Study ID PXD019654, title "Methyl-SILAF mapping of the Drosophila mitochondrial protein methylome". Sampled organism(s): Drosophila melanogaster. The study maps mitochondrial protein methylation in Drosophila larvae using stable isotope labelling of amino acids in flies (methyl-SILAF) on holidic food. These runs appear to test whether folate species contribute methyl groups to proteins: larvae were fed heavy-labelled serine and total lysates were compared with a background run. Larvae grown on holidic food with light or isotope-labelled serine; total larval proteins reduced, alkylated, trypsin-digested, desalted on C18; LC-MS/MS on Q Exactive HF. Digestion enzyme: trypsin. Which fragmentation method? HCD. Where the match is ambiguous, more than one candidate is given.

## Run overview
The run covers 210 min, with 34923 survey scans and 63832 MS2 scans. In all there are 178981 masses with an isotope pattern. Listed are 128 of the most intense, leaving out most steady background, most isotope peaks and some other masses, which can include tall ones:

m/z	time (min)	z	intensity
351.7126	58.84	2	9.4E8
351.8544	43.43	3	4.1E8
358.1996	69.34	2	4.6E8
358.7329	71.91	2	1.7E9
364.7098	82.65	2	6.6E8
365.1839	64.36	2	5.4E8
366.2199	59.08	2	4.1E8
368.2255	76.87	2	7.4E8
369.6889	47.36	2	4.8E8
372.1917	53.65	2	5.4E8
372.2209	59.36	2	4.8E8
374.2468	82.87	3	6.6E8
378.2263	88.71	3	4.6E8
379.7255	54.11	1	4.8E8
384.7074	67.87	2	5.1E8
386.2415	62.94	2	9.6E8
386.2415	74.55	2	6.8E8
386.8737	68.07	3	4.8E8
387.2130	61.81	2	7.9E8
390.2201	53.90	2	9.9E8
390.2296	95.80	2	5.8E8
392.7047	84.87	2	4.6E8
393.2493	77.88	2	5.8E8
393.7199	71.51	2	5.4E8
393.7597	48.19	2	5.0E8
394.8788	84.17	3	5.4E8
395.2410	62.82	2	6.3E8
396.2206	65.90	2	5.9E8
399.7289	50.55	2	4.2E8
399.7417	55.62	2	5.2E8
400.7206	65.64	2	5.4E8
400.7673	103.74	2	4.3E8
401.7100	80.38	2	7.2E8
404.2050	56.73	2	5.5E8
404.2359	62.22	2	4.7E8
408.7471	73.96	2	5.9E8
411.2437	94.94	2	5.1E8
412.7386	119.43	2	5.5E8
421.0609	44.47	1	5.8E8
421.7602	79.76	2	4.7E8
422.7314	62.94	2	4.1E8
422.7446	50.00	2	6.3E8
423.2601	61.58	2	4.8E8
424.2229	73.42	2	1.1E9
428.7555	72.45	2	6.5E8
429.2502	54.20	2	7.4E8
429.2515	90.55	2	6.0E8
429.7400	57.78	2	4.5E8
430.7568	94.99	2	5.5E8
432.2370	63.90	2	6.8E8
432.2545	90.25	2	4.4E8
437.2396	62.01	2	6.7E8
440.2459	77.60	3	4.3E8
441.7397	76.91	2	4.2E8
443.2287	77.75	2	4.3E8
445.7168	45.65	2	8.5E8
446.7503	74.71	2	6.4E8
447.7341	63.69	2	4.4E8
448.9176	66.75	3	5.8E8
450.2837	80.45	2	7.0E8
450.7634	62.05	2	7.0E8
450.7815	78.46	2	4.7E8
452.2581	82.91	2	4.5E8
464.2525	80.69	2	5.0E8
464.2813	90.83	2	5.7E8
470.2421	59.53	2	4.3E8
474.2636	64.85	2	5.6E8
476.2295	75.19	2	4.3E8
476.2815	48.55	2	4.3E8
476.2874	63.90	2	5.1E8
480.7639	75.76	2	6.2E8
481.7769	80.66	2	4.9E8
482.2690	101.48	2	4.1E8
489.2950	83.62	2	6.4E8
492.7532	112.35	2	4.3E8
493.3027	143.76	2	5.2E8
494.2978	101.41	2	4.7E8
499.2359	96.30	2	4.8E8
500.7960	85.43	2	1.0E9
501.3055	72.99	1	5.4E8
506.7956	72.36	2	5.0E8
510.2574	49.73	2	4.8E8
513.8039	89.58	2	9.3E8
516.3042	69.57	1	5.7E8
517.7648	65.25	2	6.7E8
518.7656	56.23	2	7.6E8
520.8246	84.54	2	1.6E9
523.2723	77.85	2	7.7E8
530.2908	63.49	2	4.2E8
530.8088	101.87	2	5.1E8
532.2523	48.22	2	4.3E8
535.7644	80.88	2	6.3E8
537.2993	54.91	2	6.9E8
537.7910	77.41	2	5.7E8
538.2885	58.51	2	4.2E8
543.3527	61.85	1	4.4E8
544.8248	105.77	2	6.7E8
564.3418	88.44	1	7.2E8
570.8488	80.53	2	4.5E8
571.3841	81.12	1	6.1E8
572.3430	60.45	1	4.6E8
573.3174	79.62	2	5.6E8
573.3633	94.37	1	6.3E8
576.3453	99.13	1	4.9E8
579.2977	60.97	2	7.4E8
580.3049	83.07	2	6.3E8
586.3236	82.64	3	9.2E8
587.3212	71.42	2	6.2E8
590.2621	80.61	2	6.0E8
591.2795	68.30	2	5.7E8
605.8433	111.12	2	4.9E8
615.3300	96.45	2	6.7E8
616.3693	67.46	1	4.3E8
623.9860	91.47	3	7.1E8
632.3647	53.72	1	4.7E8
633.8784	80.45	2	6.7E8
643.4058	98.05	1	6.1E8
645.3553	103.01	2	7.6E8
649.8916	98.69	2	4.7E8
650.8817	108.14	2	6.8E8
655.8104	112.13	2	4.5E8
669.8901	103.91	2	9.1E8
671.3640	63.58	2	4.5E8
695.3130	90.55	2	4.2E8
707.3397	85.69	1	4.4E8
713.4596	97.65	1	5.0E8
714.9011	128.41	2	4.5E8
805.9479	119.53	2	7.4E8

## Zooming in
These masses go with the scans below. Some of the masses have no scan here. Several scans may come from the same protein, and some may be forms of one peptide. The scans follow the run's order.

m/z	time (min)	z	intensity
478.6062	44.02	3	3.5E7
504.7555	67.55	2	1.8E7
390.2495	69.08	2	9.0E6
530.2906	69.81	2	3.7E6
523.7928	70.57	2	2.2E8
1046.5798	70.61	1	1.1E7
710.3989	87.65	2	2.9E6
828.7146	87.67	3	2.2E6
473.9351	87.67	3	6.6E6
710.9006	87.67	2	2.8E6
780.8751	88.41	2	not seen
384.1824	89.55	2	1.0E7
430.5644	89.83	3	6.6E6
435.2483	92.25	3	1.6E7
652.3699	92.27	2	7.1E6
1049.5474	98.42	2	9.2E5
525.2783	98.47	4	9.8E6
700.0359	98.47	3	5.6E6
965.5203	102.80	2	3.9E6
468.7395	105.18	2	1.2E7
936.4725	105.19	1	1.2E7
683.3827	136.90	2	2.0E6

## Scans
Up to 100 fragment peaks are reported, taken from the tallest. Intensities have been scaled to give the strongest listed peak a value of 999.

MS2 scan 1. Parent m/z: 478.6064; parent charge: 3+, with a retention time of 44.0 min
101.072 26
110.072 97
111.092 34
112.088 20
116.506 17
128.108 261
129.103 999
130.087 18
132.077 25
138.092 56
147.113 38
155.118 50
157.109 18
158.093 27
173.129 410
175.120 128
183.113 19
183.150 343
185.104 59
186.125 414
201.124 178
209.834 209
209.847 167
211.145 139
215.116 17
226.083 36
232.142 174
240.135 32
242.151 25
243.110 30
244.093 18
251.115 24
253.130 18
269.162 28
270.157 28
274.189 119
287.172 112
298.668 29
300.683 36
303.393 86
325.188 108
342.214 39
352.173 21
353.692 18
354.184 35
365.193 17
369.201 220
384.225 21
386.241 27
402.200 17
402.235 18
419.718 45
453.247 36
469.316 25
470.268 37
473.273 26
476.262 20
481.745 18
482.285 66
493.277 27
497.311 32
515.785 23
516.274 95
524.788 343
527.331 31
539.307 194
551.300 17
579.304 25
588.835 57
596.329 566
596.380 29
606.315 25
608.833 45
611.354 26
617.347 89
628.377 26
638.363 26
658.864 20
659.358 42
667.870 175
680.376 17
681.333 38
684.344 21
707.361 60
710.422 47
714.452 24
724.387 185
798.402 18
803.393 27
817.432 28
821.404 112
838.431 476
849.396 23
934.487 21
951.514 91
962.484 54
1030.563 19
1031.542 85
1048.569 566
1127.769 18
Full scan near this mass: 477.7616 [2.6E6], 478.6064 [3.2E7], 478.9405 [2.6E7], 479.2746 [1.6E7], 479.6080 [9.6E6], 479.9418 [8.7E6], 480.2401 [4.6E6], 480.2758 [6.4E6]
Ion assignments: [(147.11, "y1 +K"), (951.51, "y9"), (476.26, "y9^2+"), (1048.57, "y10 +P"), (524.79, "y10^2+"), (186.13, "b2 +GK"), (287.17, "b3 +T"), (386.24, "b4 +V"), (242.15, "b5^2+ +P"), (129.10, "y1-H2O"), (130.09, "y1-NH3"), (934.49, "y9-NH3"), (1030.56, "y10-H2O"), (1031.54, "y10-NH3"), (515.79, "y10-H2O^2+"), (516.27, "y10-NH3^2+"), (680.38, "y13-NH3^2+"), (269.16, "b3-H2O")]
Top candidate: GKTVPSTLEGFAVK (0.45)

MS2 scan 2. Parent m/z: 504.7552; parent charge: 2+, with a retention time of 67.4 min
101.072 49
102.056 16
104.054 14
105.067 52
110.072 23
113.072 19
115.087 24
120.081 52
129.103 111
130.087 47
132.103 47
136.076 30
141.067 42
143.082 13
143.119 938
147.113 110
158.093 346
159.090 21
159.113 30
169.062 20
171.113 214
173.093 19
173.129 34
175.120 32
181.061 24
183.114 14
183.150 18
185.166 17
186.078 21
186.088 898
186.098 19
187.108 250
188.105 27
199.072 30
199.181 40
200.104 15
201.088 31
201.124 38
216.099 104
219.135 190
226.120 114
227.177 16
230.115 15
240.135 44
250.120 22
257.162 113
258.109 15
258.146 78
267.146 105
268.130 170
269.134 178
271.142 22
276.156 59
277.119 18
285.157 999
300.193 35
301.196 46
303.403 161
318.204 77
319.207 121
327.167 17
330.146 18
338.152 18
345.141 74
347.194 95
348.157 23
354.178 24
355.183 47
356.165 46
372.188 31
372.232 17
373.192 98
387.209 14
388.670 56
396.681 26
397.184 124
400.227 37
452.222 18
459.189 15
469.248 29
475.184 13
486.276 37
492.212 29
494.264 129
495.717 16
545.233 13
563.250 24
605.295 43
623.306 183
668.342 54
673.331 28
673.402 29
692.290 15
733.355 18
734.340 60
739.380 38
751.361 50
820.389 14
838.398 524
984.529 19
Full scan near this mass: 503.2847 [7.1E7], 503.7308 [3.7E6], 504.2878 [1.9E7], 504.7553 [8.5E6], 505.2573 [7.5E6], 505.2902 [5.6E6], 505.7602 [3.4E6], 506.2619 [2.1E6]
Ion assignments: [(147.11, "y1 +K"), (276.16, "y2 +E"), (347.19, "y3 +A"), (494.26, "y4 +F"), (623.31, "y5 +E"), (751.36, "y6 +Q"), (838.40, "y7 +S"), (171.11, "b2 +GI"), (258.15, "b3 +S"), (733.36, "b7"), (129.10, "y1-H2O"), (130.09, "y1-NH3"), (605.30, "y5-H2O"), (734.34, "y6-NH3"), (820.39, "y7-H2O"), (240.14, "b3-H2O"), (143.12, "a2"), (330.15, "EFA-H2O internal"), (345.14, "SQE internal"), (348.16, "EFA internal"), (492.21, "SQEF internal"), (101.07, "imm(Q)"), (102.06, "imm(E)"), (120.08, "imm(F)")]
Top candidate: GISQEFAEK (0.99)

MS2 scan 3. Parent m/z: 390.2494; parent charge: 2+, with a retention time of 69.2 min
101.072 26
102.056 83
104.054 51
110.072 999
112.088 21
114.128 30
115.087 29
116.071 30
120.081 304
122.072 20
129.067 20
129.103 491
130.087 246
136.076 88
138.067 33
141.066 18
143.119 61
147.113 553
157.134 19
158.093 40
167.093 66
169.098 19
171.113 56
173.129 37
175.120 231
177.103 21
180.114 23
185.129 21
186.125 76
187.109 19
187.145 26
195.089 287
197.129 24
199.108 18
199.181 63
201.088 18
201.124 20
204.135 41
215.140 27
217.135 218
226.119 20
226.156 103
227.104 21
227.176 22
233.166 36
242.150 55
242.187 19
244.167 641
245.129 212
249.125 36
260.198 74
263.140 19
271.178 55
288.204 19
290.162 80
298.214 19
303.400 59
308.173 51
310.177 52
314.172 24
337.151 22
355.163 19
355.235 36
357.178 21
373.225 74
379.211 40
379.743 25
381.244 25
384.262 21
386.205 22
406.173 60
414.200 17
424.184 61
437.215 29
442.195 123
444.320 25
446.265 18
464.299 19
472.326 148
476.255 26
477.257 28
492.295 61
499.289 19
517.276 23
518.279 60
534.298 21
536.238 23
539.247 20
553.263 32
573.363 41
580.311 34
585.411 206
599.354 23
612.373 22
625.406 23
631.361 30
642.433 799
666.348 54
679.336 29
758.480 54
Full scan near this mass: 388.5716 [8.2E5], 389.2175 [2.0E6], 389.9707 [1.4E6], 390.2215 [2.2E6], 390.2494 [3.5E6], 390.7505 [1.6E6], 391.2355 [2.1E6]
Ion assignments: [(175.12, "y1 +R"), (288.20, "y2 +L"), (472.33, "y4 +AL"), (585.41, "y5 +I"), (642.43, "y6 +G"), (195.09, "b2 +HG"), (308.17, "b3 +I"), (379.21, "b4 +A"), (492.30, "b5 +L"), (158.09, "y1-NH3"), (271.18, "y2-NH3"), (384.26, "y3-NH3"), (625.41, "y6-NH3"), (290.16, "b3-H2O"), (167.09, "a2"), (464.30, "a5"), (381.24, "precursor-H2O^2+"), (242.15, "GIA internal"), (298.21, "IAL internal"), (355.24, "GIAL internal"), (110.07, "imm(H)"), (112.09, "imm(R-NH3)")]
Top candidate: HGIALLR (0.99)

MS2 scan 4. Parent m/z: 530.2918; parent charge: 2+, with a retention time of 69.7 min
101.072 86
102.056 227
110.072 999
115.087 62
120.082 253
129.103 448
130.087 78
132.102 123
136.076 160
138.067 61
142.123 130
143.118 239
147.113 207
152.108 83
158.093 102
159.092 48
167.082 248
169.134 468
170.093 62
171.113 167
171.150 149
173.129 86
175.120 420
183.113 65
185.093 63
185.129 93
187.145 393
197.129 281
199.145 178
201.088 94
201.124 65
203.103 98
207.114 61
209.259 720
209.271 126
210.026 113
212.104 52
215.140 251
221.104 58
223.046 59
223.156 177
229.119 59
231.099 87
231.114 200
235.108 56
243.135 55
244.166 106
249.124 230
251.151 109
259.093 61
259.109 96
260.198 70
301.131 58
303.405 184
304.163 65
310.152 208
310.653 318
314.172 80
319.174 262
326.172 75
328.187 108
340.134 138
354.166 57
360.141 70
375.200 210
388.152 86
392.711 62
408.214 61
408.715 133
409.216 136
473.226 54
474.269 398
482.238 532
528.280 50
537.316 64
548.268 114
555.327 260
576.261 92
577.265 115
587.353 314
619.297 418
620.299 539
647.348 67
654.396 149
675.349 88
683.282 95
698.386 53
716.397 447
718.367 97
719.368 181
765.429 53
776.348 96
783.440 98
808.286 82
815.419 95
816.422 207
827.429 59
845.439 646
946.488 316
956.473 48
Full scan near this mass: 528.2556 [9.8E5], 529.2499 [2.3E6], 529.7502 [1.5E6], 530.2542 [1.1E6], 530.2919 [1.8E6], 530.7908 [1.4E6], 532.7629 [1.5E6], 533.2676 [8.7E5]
Ion assignments: [(175.12, "y1 +R"), (304.16, "y2 +E"), (375.20, "y3 +A"), (474.27, "y4 +V"), (587.35, "y5 +I"), (716.40, "y6 +E"), (845.44, "y7 +E"), (946.49, "y8 +T"), (215.14, "b2 +LT"), (473.23, "b4 +EE"), (158.09, "y1-NH3"), (698.39, "y6-H2O"), (827.43, "y7-H2O"), (197.13, "b2-H2O"), (326.17, "b3-H2O"), (187.15, "a2"), (360.14, "TEE internal"), (102.06, "imm(E)")]
Top candidate: LTEEIVAER (0.99)

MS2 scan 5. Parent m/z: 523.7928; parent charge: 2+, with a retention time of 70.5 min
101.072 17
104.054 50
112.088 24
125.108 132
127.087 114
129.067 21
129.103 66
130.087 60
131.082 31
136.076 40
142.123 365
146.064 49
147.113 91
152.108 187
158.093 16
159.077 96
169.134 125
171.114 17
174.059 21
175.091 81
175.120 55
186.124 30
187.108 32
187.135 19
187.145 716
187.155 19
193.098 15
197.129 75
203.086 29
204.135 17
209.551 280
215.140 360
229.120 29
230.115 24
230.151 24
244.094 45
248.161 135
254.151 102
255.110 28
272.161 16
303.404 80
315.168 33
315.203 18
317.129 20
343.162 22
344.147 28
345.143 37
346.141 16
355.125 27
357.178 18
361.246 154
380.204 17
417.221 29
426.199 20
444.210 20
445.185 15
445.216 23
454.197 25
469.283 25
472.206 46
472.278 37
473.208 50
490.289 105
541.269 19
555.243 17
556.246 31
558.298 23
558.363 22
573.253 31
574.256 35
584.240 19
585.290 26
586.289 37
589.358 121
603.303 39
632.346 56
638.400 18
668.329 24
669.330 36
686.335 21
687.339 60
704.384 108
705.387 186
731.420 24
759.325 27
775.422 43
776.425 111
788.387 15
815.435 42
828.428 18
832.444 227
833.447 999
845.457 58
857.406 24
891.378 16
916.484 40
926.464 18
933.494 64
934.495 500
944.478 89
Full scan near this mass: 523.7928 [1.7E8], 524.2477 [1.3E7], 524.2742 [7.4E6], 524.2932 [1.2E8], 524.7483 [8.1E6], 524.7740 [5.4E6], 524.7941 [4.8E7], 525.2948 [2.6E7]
Ion assignments: [(147.11, "y1 +K"), (248.16, "y2 +T"), (361.25, "y3 +L"), (490.29, "y4 +E"), (589.36, "y5 +V"), (704.38, "y6 +D"), (775.42, "y7 +A"), (832.44, "y8 +G"), (933.49, "y9 +T"), (215.14, "b2 +LT"), (272.16, "b3 +G"), (686.34, "b7"), (129.10, "y1-H2O"), (130.09, "y1-NH3"), (230.15, "y2-H2O"), (472.28, "y4-H2O"), (197.13, "b2-H2O"), (254.15, "b3-H2O"), (668.33, "b7-H2O"), (187.15, "a2"), (230.12, "TGA internal"), (244.09, "GAD internal"), (343.16, "GADV internal"), (344.15, "DVE internal"), (345.14, "TGAD internal")]
Top candidate: LTGADVELTK (0.99)

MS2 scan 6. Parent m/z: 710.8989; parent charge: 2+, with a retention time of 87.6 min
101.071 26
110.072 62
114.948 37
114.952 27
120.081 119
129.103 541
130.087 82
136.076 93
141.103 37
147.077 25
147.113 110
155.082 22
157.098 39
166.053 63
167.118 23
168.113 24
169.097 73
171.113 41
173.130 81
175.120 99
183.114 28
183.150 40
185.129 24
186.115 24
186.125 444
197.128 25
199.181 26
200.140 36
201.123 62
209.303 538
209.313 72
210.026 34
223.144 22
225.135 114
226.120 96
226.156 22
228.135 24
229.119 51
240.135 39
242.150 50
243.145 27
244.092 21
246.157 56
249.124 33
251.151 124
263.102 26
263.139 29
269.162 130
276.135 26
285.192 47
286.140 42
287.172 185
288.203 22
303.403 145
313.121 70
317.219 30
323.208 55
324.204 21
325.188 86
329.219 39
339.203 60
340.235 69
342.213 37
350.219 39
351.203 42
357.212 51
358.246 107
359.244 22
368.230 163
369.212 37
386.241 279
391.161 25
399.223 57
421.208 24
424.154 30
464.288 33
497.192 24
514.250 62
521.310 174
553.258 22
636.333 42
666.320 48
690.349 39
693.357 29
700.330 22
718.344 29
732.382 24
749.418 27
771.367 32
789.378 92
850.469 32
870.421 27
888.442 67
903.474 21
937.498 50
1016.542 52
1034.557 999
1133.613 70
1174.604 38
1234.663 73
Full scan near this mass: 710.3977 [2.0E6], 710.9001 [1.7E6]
Ion assignments: [(147.11, "y1 +K"), (317.22, "y3 +AV"), (464.29, "y4 +F"), (521.31, "y5 +G"), (636.33, "y6 +D"), (749.42, "y7 +L"), (850.47, "y8 +T"), (937.50, "y9 +S"), (1034.56, "y10 +P"), (1133.61, "y11 +V"), (1234.66, "y12 +T"), (186.13, "b2 +GK"), (287.17, "b3 +T"), (386.24, "b4 +V"), (1174.60, "b12"), (129.10, "y1-H2O"), (130.09, "y1-NH3"), (1016.54, "y10-H2O"), (168.11, "b2-H2O"), (169.10, "b2-NH3"), (269.16, "b3-H2O"), (368.23, "b4-H2O"), (369.21, "b4-NH3"), (358.25, "a4"), (171.11, "AV internal"), (173.13, "TV-CO internal"), (183.11, "TV-H2O internal"), (197.13, "VP internal"), (201.12, "TV internal"), (229.12, "LD internal"), (276.14, "GFA internal"), (286.14, "PST internal"), (329.22, "KTV internal"), (391.16, "DGFA internal"), (399.22, "PSTL internal"), (514.25, "PSTLD internal"), (120.08, "imm(F)")]
Top candidate: GKTVPSTLDGFAVK isolated at M+1 (0.99)

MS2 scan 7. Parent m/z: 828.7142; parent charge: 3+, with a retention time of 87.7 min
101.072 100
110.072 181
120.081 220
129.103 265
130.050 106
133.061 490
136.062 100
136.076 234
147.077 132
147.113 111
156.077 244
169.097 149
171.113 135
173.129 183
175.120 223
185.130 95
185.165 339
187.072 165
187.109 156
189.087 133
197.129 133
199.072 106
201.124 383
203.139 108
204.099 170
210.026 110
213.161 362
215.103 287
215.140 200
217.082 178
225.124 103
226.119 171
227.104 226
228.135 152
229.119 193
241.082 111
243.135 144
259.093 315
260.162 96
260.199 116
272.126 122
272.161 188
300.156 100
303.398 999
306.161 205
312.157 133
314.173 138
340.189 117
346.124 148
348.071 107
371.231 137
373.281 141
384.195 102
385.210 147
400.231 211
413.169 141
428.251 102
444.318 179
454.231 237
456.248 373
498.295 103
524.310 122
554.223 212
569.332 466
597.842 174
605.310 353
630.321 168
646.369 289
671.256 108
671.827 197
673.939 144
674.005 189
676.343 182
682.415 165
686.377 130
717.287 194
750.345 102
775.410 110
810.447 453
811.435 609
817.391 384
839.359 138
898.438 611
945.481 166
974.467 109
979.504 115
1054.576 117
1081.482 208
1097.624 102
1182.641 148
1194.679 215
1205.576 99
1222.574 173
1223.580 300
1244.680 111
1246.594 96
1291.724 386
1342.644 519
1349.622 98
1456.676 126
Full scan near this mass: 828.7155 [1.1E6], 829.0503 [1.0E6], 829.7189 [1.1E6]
Ion assignments: [(175.12, "y1 +R"), (306.16, "y2 +M"), (605.31, "y5 +LGE"), (817.39, "y7 +PD"), (945.48, "y8 +K"), (1342.64, "y12"), (671.83, "y12^2+"), (898.44, "y16^2+"), (215.10, "b2 +VD"), (413.17, "b4-H2O"), (671.26, "b6-H2O"), (1081.48, "b20-NH3^2+"), (187.11, "a2")]
Top candidate: VDSEEEPEINPNADKPDLGEMR (0.90)

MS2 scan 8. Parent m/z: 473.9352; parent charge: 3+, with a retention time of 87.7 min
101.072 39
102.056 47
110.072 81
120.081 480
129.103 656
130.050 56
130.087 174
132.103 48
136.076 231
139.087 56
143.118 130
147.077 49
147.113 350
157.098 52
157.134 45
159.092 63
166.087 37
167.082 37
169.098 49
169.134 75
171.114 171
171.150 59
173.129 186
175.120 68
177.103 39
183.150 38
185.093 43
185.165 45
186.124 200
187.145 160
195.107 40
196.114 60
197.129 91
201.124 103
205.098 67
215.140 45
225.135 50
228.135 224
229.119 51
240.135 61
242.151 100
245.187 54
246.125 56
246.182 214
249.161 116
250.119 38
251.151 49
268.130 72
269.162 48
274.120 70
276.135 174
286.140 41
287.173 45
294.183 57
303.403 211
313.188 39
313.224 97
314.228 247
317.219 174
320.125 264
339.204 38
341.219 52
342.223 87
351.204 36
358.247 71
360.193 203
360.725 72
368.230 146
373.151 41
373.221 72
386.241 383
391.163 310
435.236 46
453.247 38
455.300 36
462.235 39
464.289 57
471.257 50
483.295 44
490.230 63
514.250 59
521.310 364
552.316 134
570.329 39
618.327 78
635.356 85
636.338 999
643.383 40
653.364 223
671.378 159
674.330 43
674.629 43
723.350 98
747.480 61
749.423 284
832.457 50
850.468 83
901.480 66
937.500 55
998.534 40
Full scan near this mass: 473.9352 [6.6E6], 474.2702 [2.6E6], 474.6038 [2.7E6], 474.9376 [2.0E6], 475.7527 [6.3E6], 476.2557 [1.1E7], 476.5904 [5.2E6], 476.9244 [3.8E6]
Ion assignments: [(147.11, "y1 +K"), (246.18, "y2 +V"), (317.22, "y3 +A"), (464.29, "y4 +F"), (521.31, "y5 +G"), (636.34, "y6 +D"), (749.42, "y7 +L"), (850.47, "y8 +T"), (937.50, "y9 +S"), (186.12, "b2 +GK"), (287.17, "b3 +T"), (386.24, "b4 +V"), (483.30, "b5 +P"), (242.15, "b5^2+"), (570.33, "b6 +S"), (671.38, "b7 +T"), (129.10, "y1-H2O"), (130.09, "y1-NH3"), (618.33, "y6-H2O"), (832.46, "y8-H2O"), (169.10, "b2-NH3"), (269.16, "b3-H2O"), (368.23, "b4-H2O"), (552.32, "b6-H2O"), (653.36, "b7-H2O"), (358.25, "a4"), (455.30, "a5"), (643.38, "a7"), (143.12, "AV-CO internal"), (157.10, "PS-CO internal"), (167.08, "PS-H2O internal"), (169.13, "VP-CO internal"), (171.11, "AV internal"), (173.13, "TV-CO internal"), (177.10, "GF-CO internal"), (185.09, "PS internal"), (187.15, "TL-CO internal"), (197.13, "VP internal"), (201.12, "TV internal"), (205.10, "GF internal"), (215.14, "TL internal"), (229.12, "LD internal"), (268.13, "PST-H2O internal"), (276.14, "GFA internal"), (286.14, "PST internal"), (320.13, "DGF internal"), (391.16, "DGFA internal"), (514.25, "PSTLD internal"), (120.08, "imm(F)")]
Top candidate: GKTVPSTLDGFAVK (0.99)

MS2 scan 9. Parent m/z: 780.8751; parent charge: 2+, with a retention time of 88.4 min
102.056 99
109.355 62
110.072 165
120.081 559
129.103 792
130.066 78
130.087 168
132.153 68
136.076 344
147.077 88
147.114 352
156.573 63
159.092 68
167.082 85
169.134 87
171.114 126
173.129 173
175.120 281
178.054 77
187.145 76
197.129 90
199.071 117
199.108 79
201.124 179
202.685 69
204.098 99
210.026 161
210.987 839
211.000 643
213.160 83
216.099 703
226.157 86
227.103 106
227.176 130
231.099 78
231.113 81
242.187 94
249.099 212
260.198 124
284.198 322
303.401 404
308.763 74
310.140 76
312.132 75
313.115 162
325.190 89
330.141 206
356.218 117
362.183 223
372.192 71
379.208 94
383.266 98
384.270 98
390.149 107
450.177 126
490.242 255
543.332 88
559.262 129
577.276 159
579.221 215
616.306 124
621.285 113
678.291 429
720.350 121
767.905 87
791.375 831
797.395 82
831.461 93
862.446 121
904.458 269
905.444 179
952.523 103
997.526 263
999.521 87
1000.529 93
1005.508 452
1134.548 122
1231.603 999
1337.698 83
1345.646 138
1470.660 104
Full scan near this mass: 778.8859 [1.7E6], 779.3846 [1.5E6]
Ion assignments: [(175.12, "y1 +R"), (450.18, "y3 +C(+57.02)D"), (579.22, "y4 +E"), (678.29, "y5 +V"), (791.38, "y6 +L"), (904.46, "y7 +I"), (1005.51, "y8 +T"), (1134.55, "y9 +E"), (1231.60, "y10 +P"), (616.31, "y10^2+"), (1345.65, "y11 +N"), (216.10, "b2 +TN"), (330.14, "b3 +N"), (559.26, "y9-NH3^2+"), (199.07, "b2-NH3"), (312.13, "b3-H2O"), (313.12, "b3-NH3"), (102.06, "imm(E)")]
Top candidate: TNNPETILVEC(+57.02)DR (0.99)

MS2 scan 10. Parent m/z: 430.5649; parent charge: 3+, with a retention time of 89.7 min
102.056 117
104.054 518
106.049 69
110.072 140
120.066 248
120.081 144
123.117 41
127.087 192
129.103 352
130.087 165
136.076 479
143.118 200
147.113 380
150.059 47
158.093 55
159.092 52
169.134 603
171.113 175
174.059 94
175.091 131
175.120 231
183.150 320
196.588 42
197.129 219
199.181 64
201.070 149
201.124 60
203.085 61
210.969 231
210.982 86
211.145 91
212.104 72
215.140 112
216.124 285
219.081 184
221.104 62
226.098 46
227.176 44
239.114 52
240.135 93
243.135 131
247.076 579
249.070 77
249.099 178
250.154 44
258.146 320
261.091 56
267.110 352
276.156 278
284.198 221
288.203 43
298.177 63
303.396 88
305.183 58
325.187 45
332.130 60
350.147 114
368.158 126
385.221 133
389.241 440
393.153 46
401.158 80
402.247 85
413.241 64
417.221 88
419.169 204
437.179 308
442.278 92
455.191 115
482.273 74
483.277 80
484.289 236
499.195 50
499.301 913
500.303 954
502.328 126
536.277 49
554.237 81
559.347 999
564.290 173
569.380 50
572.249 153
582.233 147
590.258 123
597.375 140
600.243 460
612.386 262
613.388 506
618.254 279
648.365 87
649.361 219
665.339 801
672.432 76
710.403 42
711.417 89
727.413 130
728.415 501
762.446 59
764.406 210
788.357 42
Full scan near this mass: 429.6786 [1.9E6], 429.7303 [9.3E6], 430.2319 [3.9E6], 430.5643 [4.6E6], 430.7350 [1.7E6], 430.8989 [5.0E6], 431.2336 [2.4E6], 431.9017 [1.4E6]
Ion assignments: [(147.11, "y1 +K"), (276.16, "y2 +E"), (389.24, "y3 +L"), (502.33, "y4 +L"), (559.35, "y5 +G"), (672.43, "y6 +I"), (267.11, "b2 +EH"), (368.16, "b3 +T"), (455.19, "b4 +S"), (618.25, "b5 +Y"), (788.36, "b7 +IG"), (129.10, "y1-H2O"), (130.09, "y1-NH3"), (258.15, "y2-H2O"), (249.10, "b2-H2O"), (350.15, "b3-H2O"), (437.18, "b4-H2O"), (600.24, "b5-H2O"), (102.06, "a1"), (239.11, "a2"), (590.26, "a5"), (284.20, "IGL internal"), (413.24, "GLLE internal"), (110.07, "imm(H)"), (136.08, "imm(Y)")]
Top candidate: EHTSYIGLLEK (0.99)

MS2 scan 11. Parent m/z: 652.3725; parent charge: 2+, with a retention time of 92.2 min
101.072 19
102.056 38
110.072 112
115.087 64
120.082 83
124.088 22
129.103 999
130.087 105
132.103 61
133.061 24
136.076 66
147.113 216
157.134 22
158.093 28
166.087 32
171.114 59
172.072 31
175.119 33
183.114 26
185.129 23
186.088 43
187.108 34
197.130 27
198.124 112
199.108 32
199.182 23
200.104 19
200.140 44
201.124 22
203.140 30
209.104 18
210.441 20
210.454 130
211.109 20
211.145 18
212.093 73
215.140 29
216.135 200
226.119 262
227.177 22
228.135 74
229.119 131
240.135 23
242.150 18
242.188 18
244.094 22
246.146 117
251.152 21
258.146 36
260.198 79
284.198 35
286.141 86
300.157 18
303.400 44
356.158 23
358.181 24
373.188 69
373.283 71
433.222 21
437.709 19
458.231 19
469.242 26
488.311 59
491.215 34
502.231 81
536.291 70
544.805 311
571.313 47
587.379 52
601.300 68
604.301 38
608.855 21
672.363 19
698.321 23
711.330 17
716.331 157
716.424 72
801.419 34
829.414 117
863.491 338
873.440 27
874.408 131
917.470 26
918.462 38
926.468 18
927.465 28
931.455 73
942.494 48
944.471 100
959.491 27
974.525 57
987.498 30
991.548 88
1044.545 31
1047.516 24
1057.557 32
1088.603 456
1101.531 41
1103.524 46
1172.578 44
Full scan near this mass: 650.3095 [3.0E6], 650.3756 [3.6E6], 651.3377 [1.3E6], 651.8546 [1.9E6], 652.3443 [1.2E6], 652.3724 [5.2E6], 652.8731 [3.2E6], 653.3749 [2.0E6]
Ion assignments: [(147.11, "y1 +K"), (260.20, "y2 +I"), (373.28, "y3 +I"), (488.31, "y4 +D"), (587.38, "y5 +V"), (716.42, "y6 +E"), (863.49, "y7 +F"), (991.55, "y8 +Q"), (1088.60, "y9 +P"), (544.81, "y9^2+"), (608.86, "y10^2+ +K"), (216.14, "b2 +SK"), (931.46, "b8"), (1044.55, "b9 +I"), (129.10, "y1-H2O"), (130.09, "y1-NH3"), (242.19, "y2-H2O"), (974.53, "y8-NH3"), (536.29, "y9-NH3^2+"), (198.12, "b2-H2O"), (199.11, "b2-NH3"), (373.19, "PQF internal"), (491.22, "FEVD internal"), (502.23, "PQFE internal"), (601.30, "PQFEV internal"), (716.33, "PQFEVD internal"), (101.07, "imm(Q)"), (102.06, "imm(E)"), (120.08, "imm(F)")]
Top candidate: SKPQFEVDIIK (0.99)

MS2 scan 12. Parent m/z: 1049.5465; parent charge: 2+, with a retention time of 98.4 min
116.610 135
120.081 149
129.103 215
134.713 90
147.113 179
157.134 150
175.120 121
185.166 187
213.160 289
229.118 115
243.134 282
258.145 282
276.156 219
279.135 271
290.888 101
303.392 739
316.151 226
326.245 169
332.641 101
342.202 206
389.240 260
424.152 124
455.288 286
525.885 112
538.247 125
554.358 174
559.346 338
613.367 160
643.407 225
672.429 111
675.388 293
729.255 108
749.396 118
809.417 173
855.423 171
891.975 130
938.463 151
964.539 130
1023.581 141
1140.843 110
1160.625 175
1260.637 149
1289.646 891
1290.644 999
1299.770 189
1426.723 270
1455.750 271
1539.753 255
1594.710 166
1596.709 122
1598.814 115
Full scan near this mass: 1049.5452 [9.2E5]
Relative to scan 10, this peptide measures about 808.41 Da heavier. The peaks in common include that scan's y1, y2, y3, y5 and y6.
Ion assignments: [(147.11, "y1 +K"), (276.16, "y2 +E"), (389.24, "y3 +L"), (559.35, "y5 +GL"), (672.43, "y6 +I"), (1023.58, "y9 +TSY"), (1160.63, "y10 +H"), (1426.72, "y12 +HE"), (749.40, "y13^2+ +A"), (1598.81, "y14 +T"), (891.98, "y16^2+ +LA"), (316.15, "b3 +LSD"), (809.42, "b8"), (938.46, "b9 +E"), (1539.75, "b14"), (855.42, "b16^2+ +GL"), (129.10, "y1-H2O"), (258.15, "y2-H2O")]
Top candidate: LSDLATAHEHTSYIGLLEK (0.99)

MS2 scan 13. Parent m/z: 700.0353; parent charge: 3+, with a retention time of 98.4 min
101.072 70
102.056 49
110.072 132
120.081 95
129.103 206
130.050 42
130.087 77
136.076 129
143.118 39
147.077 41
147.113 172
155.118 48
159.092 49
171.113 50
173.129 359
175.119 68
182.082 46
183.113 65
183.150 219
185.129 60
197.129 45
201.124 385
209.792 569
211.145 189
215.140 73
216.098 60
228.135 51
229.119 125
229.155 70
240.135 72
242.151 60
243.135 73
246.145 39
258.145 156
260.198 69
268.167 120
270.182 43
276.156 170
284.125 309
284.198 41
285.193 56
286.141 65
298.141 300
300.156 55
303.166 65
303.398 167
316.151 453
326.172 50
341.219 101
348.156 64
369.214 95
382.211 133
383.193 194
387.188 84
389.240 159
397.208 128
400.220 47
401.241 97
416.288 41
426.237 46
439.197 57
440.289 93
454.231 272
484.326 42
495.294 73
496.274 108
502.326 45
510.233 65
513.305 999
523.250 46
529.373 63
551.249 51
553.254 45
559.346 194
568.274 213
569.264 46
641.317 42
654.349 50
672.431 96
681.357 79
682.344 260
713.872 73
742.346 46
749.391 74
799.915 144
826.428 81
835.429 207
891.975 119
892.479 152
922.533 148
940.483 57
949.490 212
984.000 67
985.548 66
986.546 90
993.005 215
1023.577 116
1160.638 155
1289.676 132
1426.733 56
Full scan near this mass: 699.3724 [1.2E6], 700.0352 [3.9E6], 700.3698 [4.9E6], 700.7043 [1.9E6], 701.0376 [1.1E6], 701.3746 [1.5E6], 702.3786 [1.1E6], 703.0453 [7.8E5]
Same neutral mass as scan 12, in a different charge state and at about the same time. Shared peaks include scan 12's y3, y5, y6, y9, y10, y12, y13^2+ and y16^2+.
Ion assignments: [(147.11, "y1 +K"), (276.16, "y2 +E"), (389.24, "y3 +L"), (502.33, "y4 +L"), (559.35, "y5 +G"), (672.43, "y6 +I"), (922.53, "y8 +SY"), (1023.58, "y9 +T"), (1160.64, "y10 +H"), (1289.68, "y11 +E"), (1426.73, "y12 +H"), (713.87, "y12^2+"), (749.39, "y13^2+ +A"), (799.92, "y14^2+ +T"), (835.43, "y15^2+ +A"), (891.98, "y16^2+ +L"), (949.49, "y17^2+ +D"), (993.01, "y18^2+ +S"), (201.12, "b2 +LS"), (316.15, "b3 +D"), (129.10, "y1-H2O"), (130.09, "y1-NH3"), (258.15, "y2-H2O"), (826.43, "y15-H2O^2+"), (940.48, "y17-H2O^2+"), (984.00, "y18-H2O^2+"), (183.11, "b2-H2O"), (298.14, "b3-H2O"), (654.35, "b7-H2O"), (173.13, "a2"), (284.20, "IGL internal"), (300.16, "DLA internal"), (387.19, "SDLA internal"), (439.20, "TAHE internal"), (102.06, "imm(E)"), (110.07, "imm(H)"), (136.08, "imm(Y)"), (892.48, "y16^2+ 13C")]
Top candidate: LSDLATAHEHTSYIGLLEK (0.99)

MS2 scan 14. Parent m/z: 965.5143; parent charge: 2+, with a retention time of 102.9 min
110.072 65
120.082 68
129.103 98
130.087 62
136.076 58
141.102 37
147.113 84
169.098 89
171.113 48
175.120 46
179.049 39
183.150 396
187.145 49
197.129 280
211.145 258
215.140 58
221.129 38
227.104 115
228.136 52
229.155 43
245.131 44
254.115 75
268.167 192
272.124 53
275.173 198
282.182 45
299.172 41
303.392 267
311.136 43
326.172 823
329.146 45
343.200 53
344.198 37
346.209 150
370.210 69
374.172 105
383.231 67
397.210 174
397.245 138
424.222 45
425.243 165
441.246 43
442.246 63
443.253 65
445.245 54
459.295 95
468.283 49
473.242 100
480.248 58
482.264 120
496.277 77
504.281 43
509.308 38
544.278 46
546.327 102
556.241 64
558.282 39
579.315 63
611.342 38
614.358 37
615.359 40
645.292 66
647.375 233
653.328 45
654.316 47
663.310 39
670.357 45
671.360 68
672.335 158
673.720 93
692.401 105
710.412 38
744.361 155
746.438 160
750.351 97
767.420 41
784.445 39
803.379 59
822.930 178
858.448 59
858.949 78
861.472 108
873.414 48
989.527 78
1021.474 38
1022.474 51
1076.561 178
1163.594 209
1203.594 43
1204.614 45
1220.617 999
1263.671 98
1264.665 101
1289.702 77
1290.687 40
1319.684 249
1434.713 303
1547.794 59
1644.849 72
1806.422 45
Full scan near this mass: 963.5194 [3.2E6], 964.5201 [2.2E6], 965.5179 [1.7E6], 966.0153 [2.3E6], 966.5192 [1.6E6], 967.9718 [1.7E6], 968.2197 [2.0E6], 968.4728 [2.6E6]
Ion assignments: [(147.11, "y1 +K"), (275.17, "y3 +GA"), (346.21, "y4 +A"), (459.30, "y5 +L"), (546.33, "y6 +S"), (647.38, "y7 +T"), (746.44, "y8 +V"), (861.47, "y9 +D"), (989.53, "y10 +Q"), (1076.56, "y11 +S"), (1163.59, "y12 +S"), (1220.62, "y13 +G"), (1319.68, "y14 +V"), (1434.71, "y15 +D"), (1547.79, "y16 +I"), (1644.85, "y17 +P"), (822.93, "y17^2+"), (858.45, "y18^2+ +A"), (215.14, "b2 +LT"), (383.23, "b4 +AP"), (611.34, "b6 +ID"), (710.41, "b7 +V"), (129.10, "y1-H2O"), (130.09, "y1-NH3"), (1203.59, "y13-NH3"), (197.13, "b2-H2O"), (268.17, "b3-H2O"), (692.40, "b7-H2O"), (187.15, "a2"), (141.10, "AP-CO internal"), (169.10, "AP internal"), (183.15, "PI-CO internal"), (211.15, "PI internal"), (272.12, "DVG internal"), (282.18, "API internal"), (326.17, "PID internal"), (397.21, "APID internal"), (425.24, "PIDV internal"), (482.26, "PIDVG internal"), (858.95, "y18^2+ 13C")]
Top candidate: LTAPIDVGSSQDVTSLAGAK (0.99)

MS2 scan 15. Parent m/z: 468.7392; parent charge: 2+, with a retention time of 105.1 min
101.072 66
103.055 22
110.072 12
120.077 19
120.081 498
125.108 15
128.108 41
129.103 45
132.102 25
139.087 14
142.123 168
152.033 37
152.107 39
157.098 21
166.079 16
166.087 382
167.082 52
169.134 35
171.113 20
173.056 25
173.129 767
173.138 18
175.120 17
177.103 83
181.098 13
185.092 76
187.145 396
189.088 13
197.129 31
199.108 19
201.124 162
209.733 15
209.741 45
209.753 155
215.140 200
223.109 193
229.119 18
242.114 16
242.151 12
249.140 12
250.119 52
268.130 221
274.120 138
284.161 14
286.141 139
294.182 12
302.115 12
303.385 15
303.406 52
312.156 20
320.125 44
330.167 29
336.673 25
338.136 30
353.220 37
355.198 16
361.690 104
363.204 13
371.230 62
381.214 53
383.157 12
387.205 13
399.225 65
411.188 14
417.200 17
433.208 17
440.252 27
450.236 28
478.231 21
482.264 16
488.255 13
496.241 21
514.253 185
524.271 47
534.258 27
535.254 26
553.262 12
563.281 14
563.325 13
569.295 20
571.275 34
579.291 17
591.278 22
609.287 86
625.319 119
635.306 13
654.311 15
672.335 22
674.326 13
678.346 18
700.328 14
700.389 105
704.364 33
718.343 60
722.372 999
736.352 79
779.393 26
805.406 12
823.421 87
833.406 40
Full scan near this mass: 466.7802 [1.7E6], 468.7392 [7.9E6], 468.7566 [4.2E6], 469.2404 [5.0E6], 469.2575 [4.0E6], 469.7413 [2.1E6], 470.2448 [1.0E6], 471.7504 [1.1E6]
Ion assignments: [(166.09, "y1 +F"), (223.11, "y2 +G"), (338.14, "y3 +D"), (736.35, "y7"), (201.12, "b2 +TV"), (320.13, "y3-H2O"), (433.21, "y4-H2O"), (534.26, "y5-H2O"), (718.34, "y7-H2O"), (173.13, "a2"), (268.13, "PST-H2O internal"), (284.16, "VPS internal"), (286.14, "PST internal"), (312.16, "TLD-H2O internal"), (330.17, "TLD internal"), (399.23, "PSTL internal"), (417.20, "STLD internal"), (514.25, "PSTLD internal"), (571.28, "PSTLDG internal"), (120.08, "imm(F)")]
Top candidate: TVPSTLDGF (0.95)

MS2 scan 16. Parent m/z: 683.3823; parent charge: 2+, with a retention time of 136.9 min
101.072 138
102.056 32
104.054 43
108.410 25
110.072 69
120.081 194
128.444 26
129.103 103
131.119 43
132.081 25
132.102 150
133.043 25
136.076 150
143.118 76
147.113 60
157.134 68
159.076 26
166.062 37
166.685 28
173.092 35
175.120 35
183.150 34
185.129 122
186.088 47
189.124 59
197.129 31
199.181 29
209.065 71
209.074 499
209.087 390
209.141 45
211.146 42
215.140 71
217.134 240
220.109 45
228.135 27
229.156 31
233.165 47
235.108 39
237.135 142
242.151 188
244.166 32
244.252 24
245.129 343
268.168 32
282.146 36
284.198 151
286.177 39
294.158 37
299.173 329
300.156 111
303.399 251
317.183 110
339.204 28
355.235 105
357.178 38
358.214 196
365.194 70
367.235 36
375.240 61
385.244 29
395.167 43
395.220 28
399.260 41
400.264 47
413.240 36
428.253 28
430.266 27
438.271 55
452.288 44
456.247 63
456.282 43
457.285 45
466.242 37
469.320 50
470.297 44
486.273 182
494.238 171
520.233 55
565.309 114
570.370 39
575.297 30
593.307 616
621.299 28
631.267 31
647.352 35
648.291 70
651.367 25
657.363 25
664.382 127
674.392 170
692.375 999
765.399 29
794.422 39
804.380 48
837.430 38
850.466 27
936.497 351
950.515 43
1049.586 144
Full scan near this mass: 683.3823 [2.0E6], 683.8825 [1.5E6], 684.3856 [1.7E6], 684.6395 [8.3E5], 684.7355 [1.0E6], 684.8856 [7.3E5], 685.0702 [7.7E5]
Ion assignments: [(132.10, "y1 +L"), (189.12, "y2 +G"), (317.18, "y3 +Q"), (430.27, "y4 +L"), (674.39, "y6 +PF"), (237.14, "b2 +VH"), (294.16, "b3 +G"), (365.19, "b4 +A"), (494.24, "b5 +E"), (593.31, "b6 +V"), (692.38, "b7 +V"), (395.22, "b8^2+ +P"), (936.50, "b9 +F"), (1049.59, "b10 +L"), (299.17, "y3-H2O"), (300.16, "y3-NH3"), (413.24, "y4-NH3"), (657.36, "y6-NH3"), (575.30, "b6-H2O"), (209.14, "a2"), (466.24, "a5"), (565.31, "a6"), (664.38, "a7"), (357.18, "GAEV internal"), (358.21, "PFL internal"), (395.17, "HGAE internal"), (457.29, "VPFL internal"), (486.27, "PFLQ internal"), (101.07, "imm(Q)"), (102.06, "imm(E)"), (110.07, "imm(H)"), (120.08, "imm(F)")]
Top candidate: VHGAEVVPFLQGL (0.99)

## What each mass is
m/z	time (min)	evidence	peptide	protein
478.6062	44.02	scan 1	GKTVPSTLEGFAVK (only a guess)	a variant or close relative of CG6459 protein (A0APE4), if the peptide is right
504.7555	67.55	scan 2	GISQEFAEK	CG6459 protein (A0APE4)
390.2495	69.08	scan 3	HGIALLR	GH14121p (Q9VHN4)
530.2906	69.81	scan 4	LTEEIVAER	CG6459 protein (A0APE4)
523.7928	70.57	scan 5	LTGADVELTK	CG6459 protein (A0APE4)
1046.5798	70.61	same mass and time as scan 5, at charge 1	LTGADVELTK	CG6459 protein (A0APE4)
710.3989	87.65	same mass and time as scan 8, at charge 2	GKTVPSTLDGFAVK	CG6459 protein (A0APE4)
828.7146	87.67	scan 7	VDSEEEPEINPNADKPDLGEMR	CG6459 protein (A0APE4)
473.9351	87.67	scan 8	GKTVPSTLDGFAVK	CG6459 protein (A0APE4)
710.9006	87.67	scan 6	GKTVPSTLDGFAVK isolated at M+1	CG6459 protein (A0APE4)
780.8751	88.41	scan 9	TNNPETILVEC(+57.02)DR	GH14121p (Q9VHN4)
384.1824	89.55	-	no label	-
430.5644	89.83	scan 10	EHTSYIGLLEK	CG6459 protein (A0APE4)
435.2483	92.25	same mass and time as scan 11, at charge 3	SKPQFEVDIIK	CG6459 protein (A0APE4)
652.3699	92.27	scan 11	SKPQFEVDIIK	CG6459 protein (A0APE4)
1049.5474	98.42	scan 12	LSDLATAHEHTSYIGLLEK	CG6459 protein (A0APE4)
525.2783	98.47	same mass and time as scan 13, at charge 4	LSDLATAHEHTSYIGLLEK	CG6459 protein (A0APE4)
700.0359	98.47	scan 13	LSDLATAHEHTSYIGLLEK	CG6459 protein (A0APE4)
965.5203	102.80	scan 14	LTAPIDVGSSQDVTSLAGAK	GH14121p (Q9VHN4)
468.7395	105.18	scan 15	TVPSTLDGF	CG6459 protein (A0APE4)
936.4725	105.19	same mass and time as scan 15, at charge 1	TVPSTLDGF	CG6459 protein (A0APE4)
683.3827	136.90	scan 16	VHGAEVVPFLQGL	GH14121p (Q9VHN4)

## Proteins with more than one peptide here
- Scans 2, 4, 5, 6, 7, 8, 10, 11, 12, 13 and 15: 9 peptides of CG6459 protein (CG6459, A0APE4). These scans cover residues 77-85, 90-113, 130-162 and 227-254 of its 263 residues. Scan 1 may belong here too.
- Scans 3, 9, 14 and 16: 4 peptides of GH14121p (Dmel\CG8043, Q9VHN4). These scans cover residues 51-63, 100-112, 272-291 and 302-308 of its 348 residues.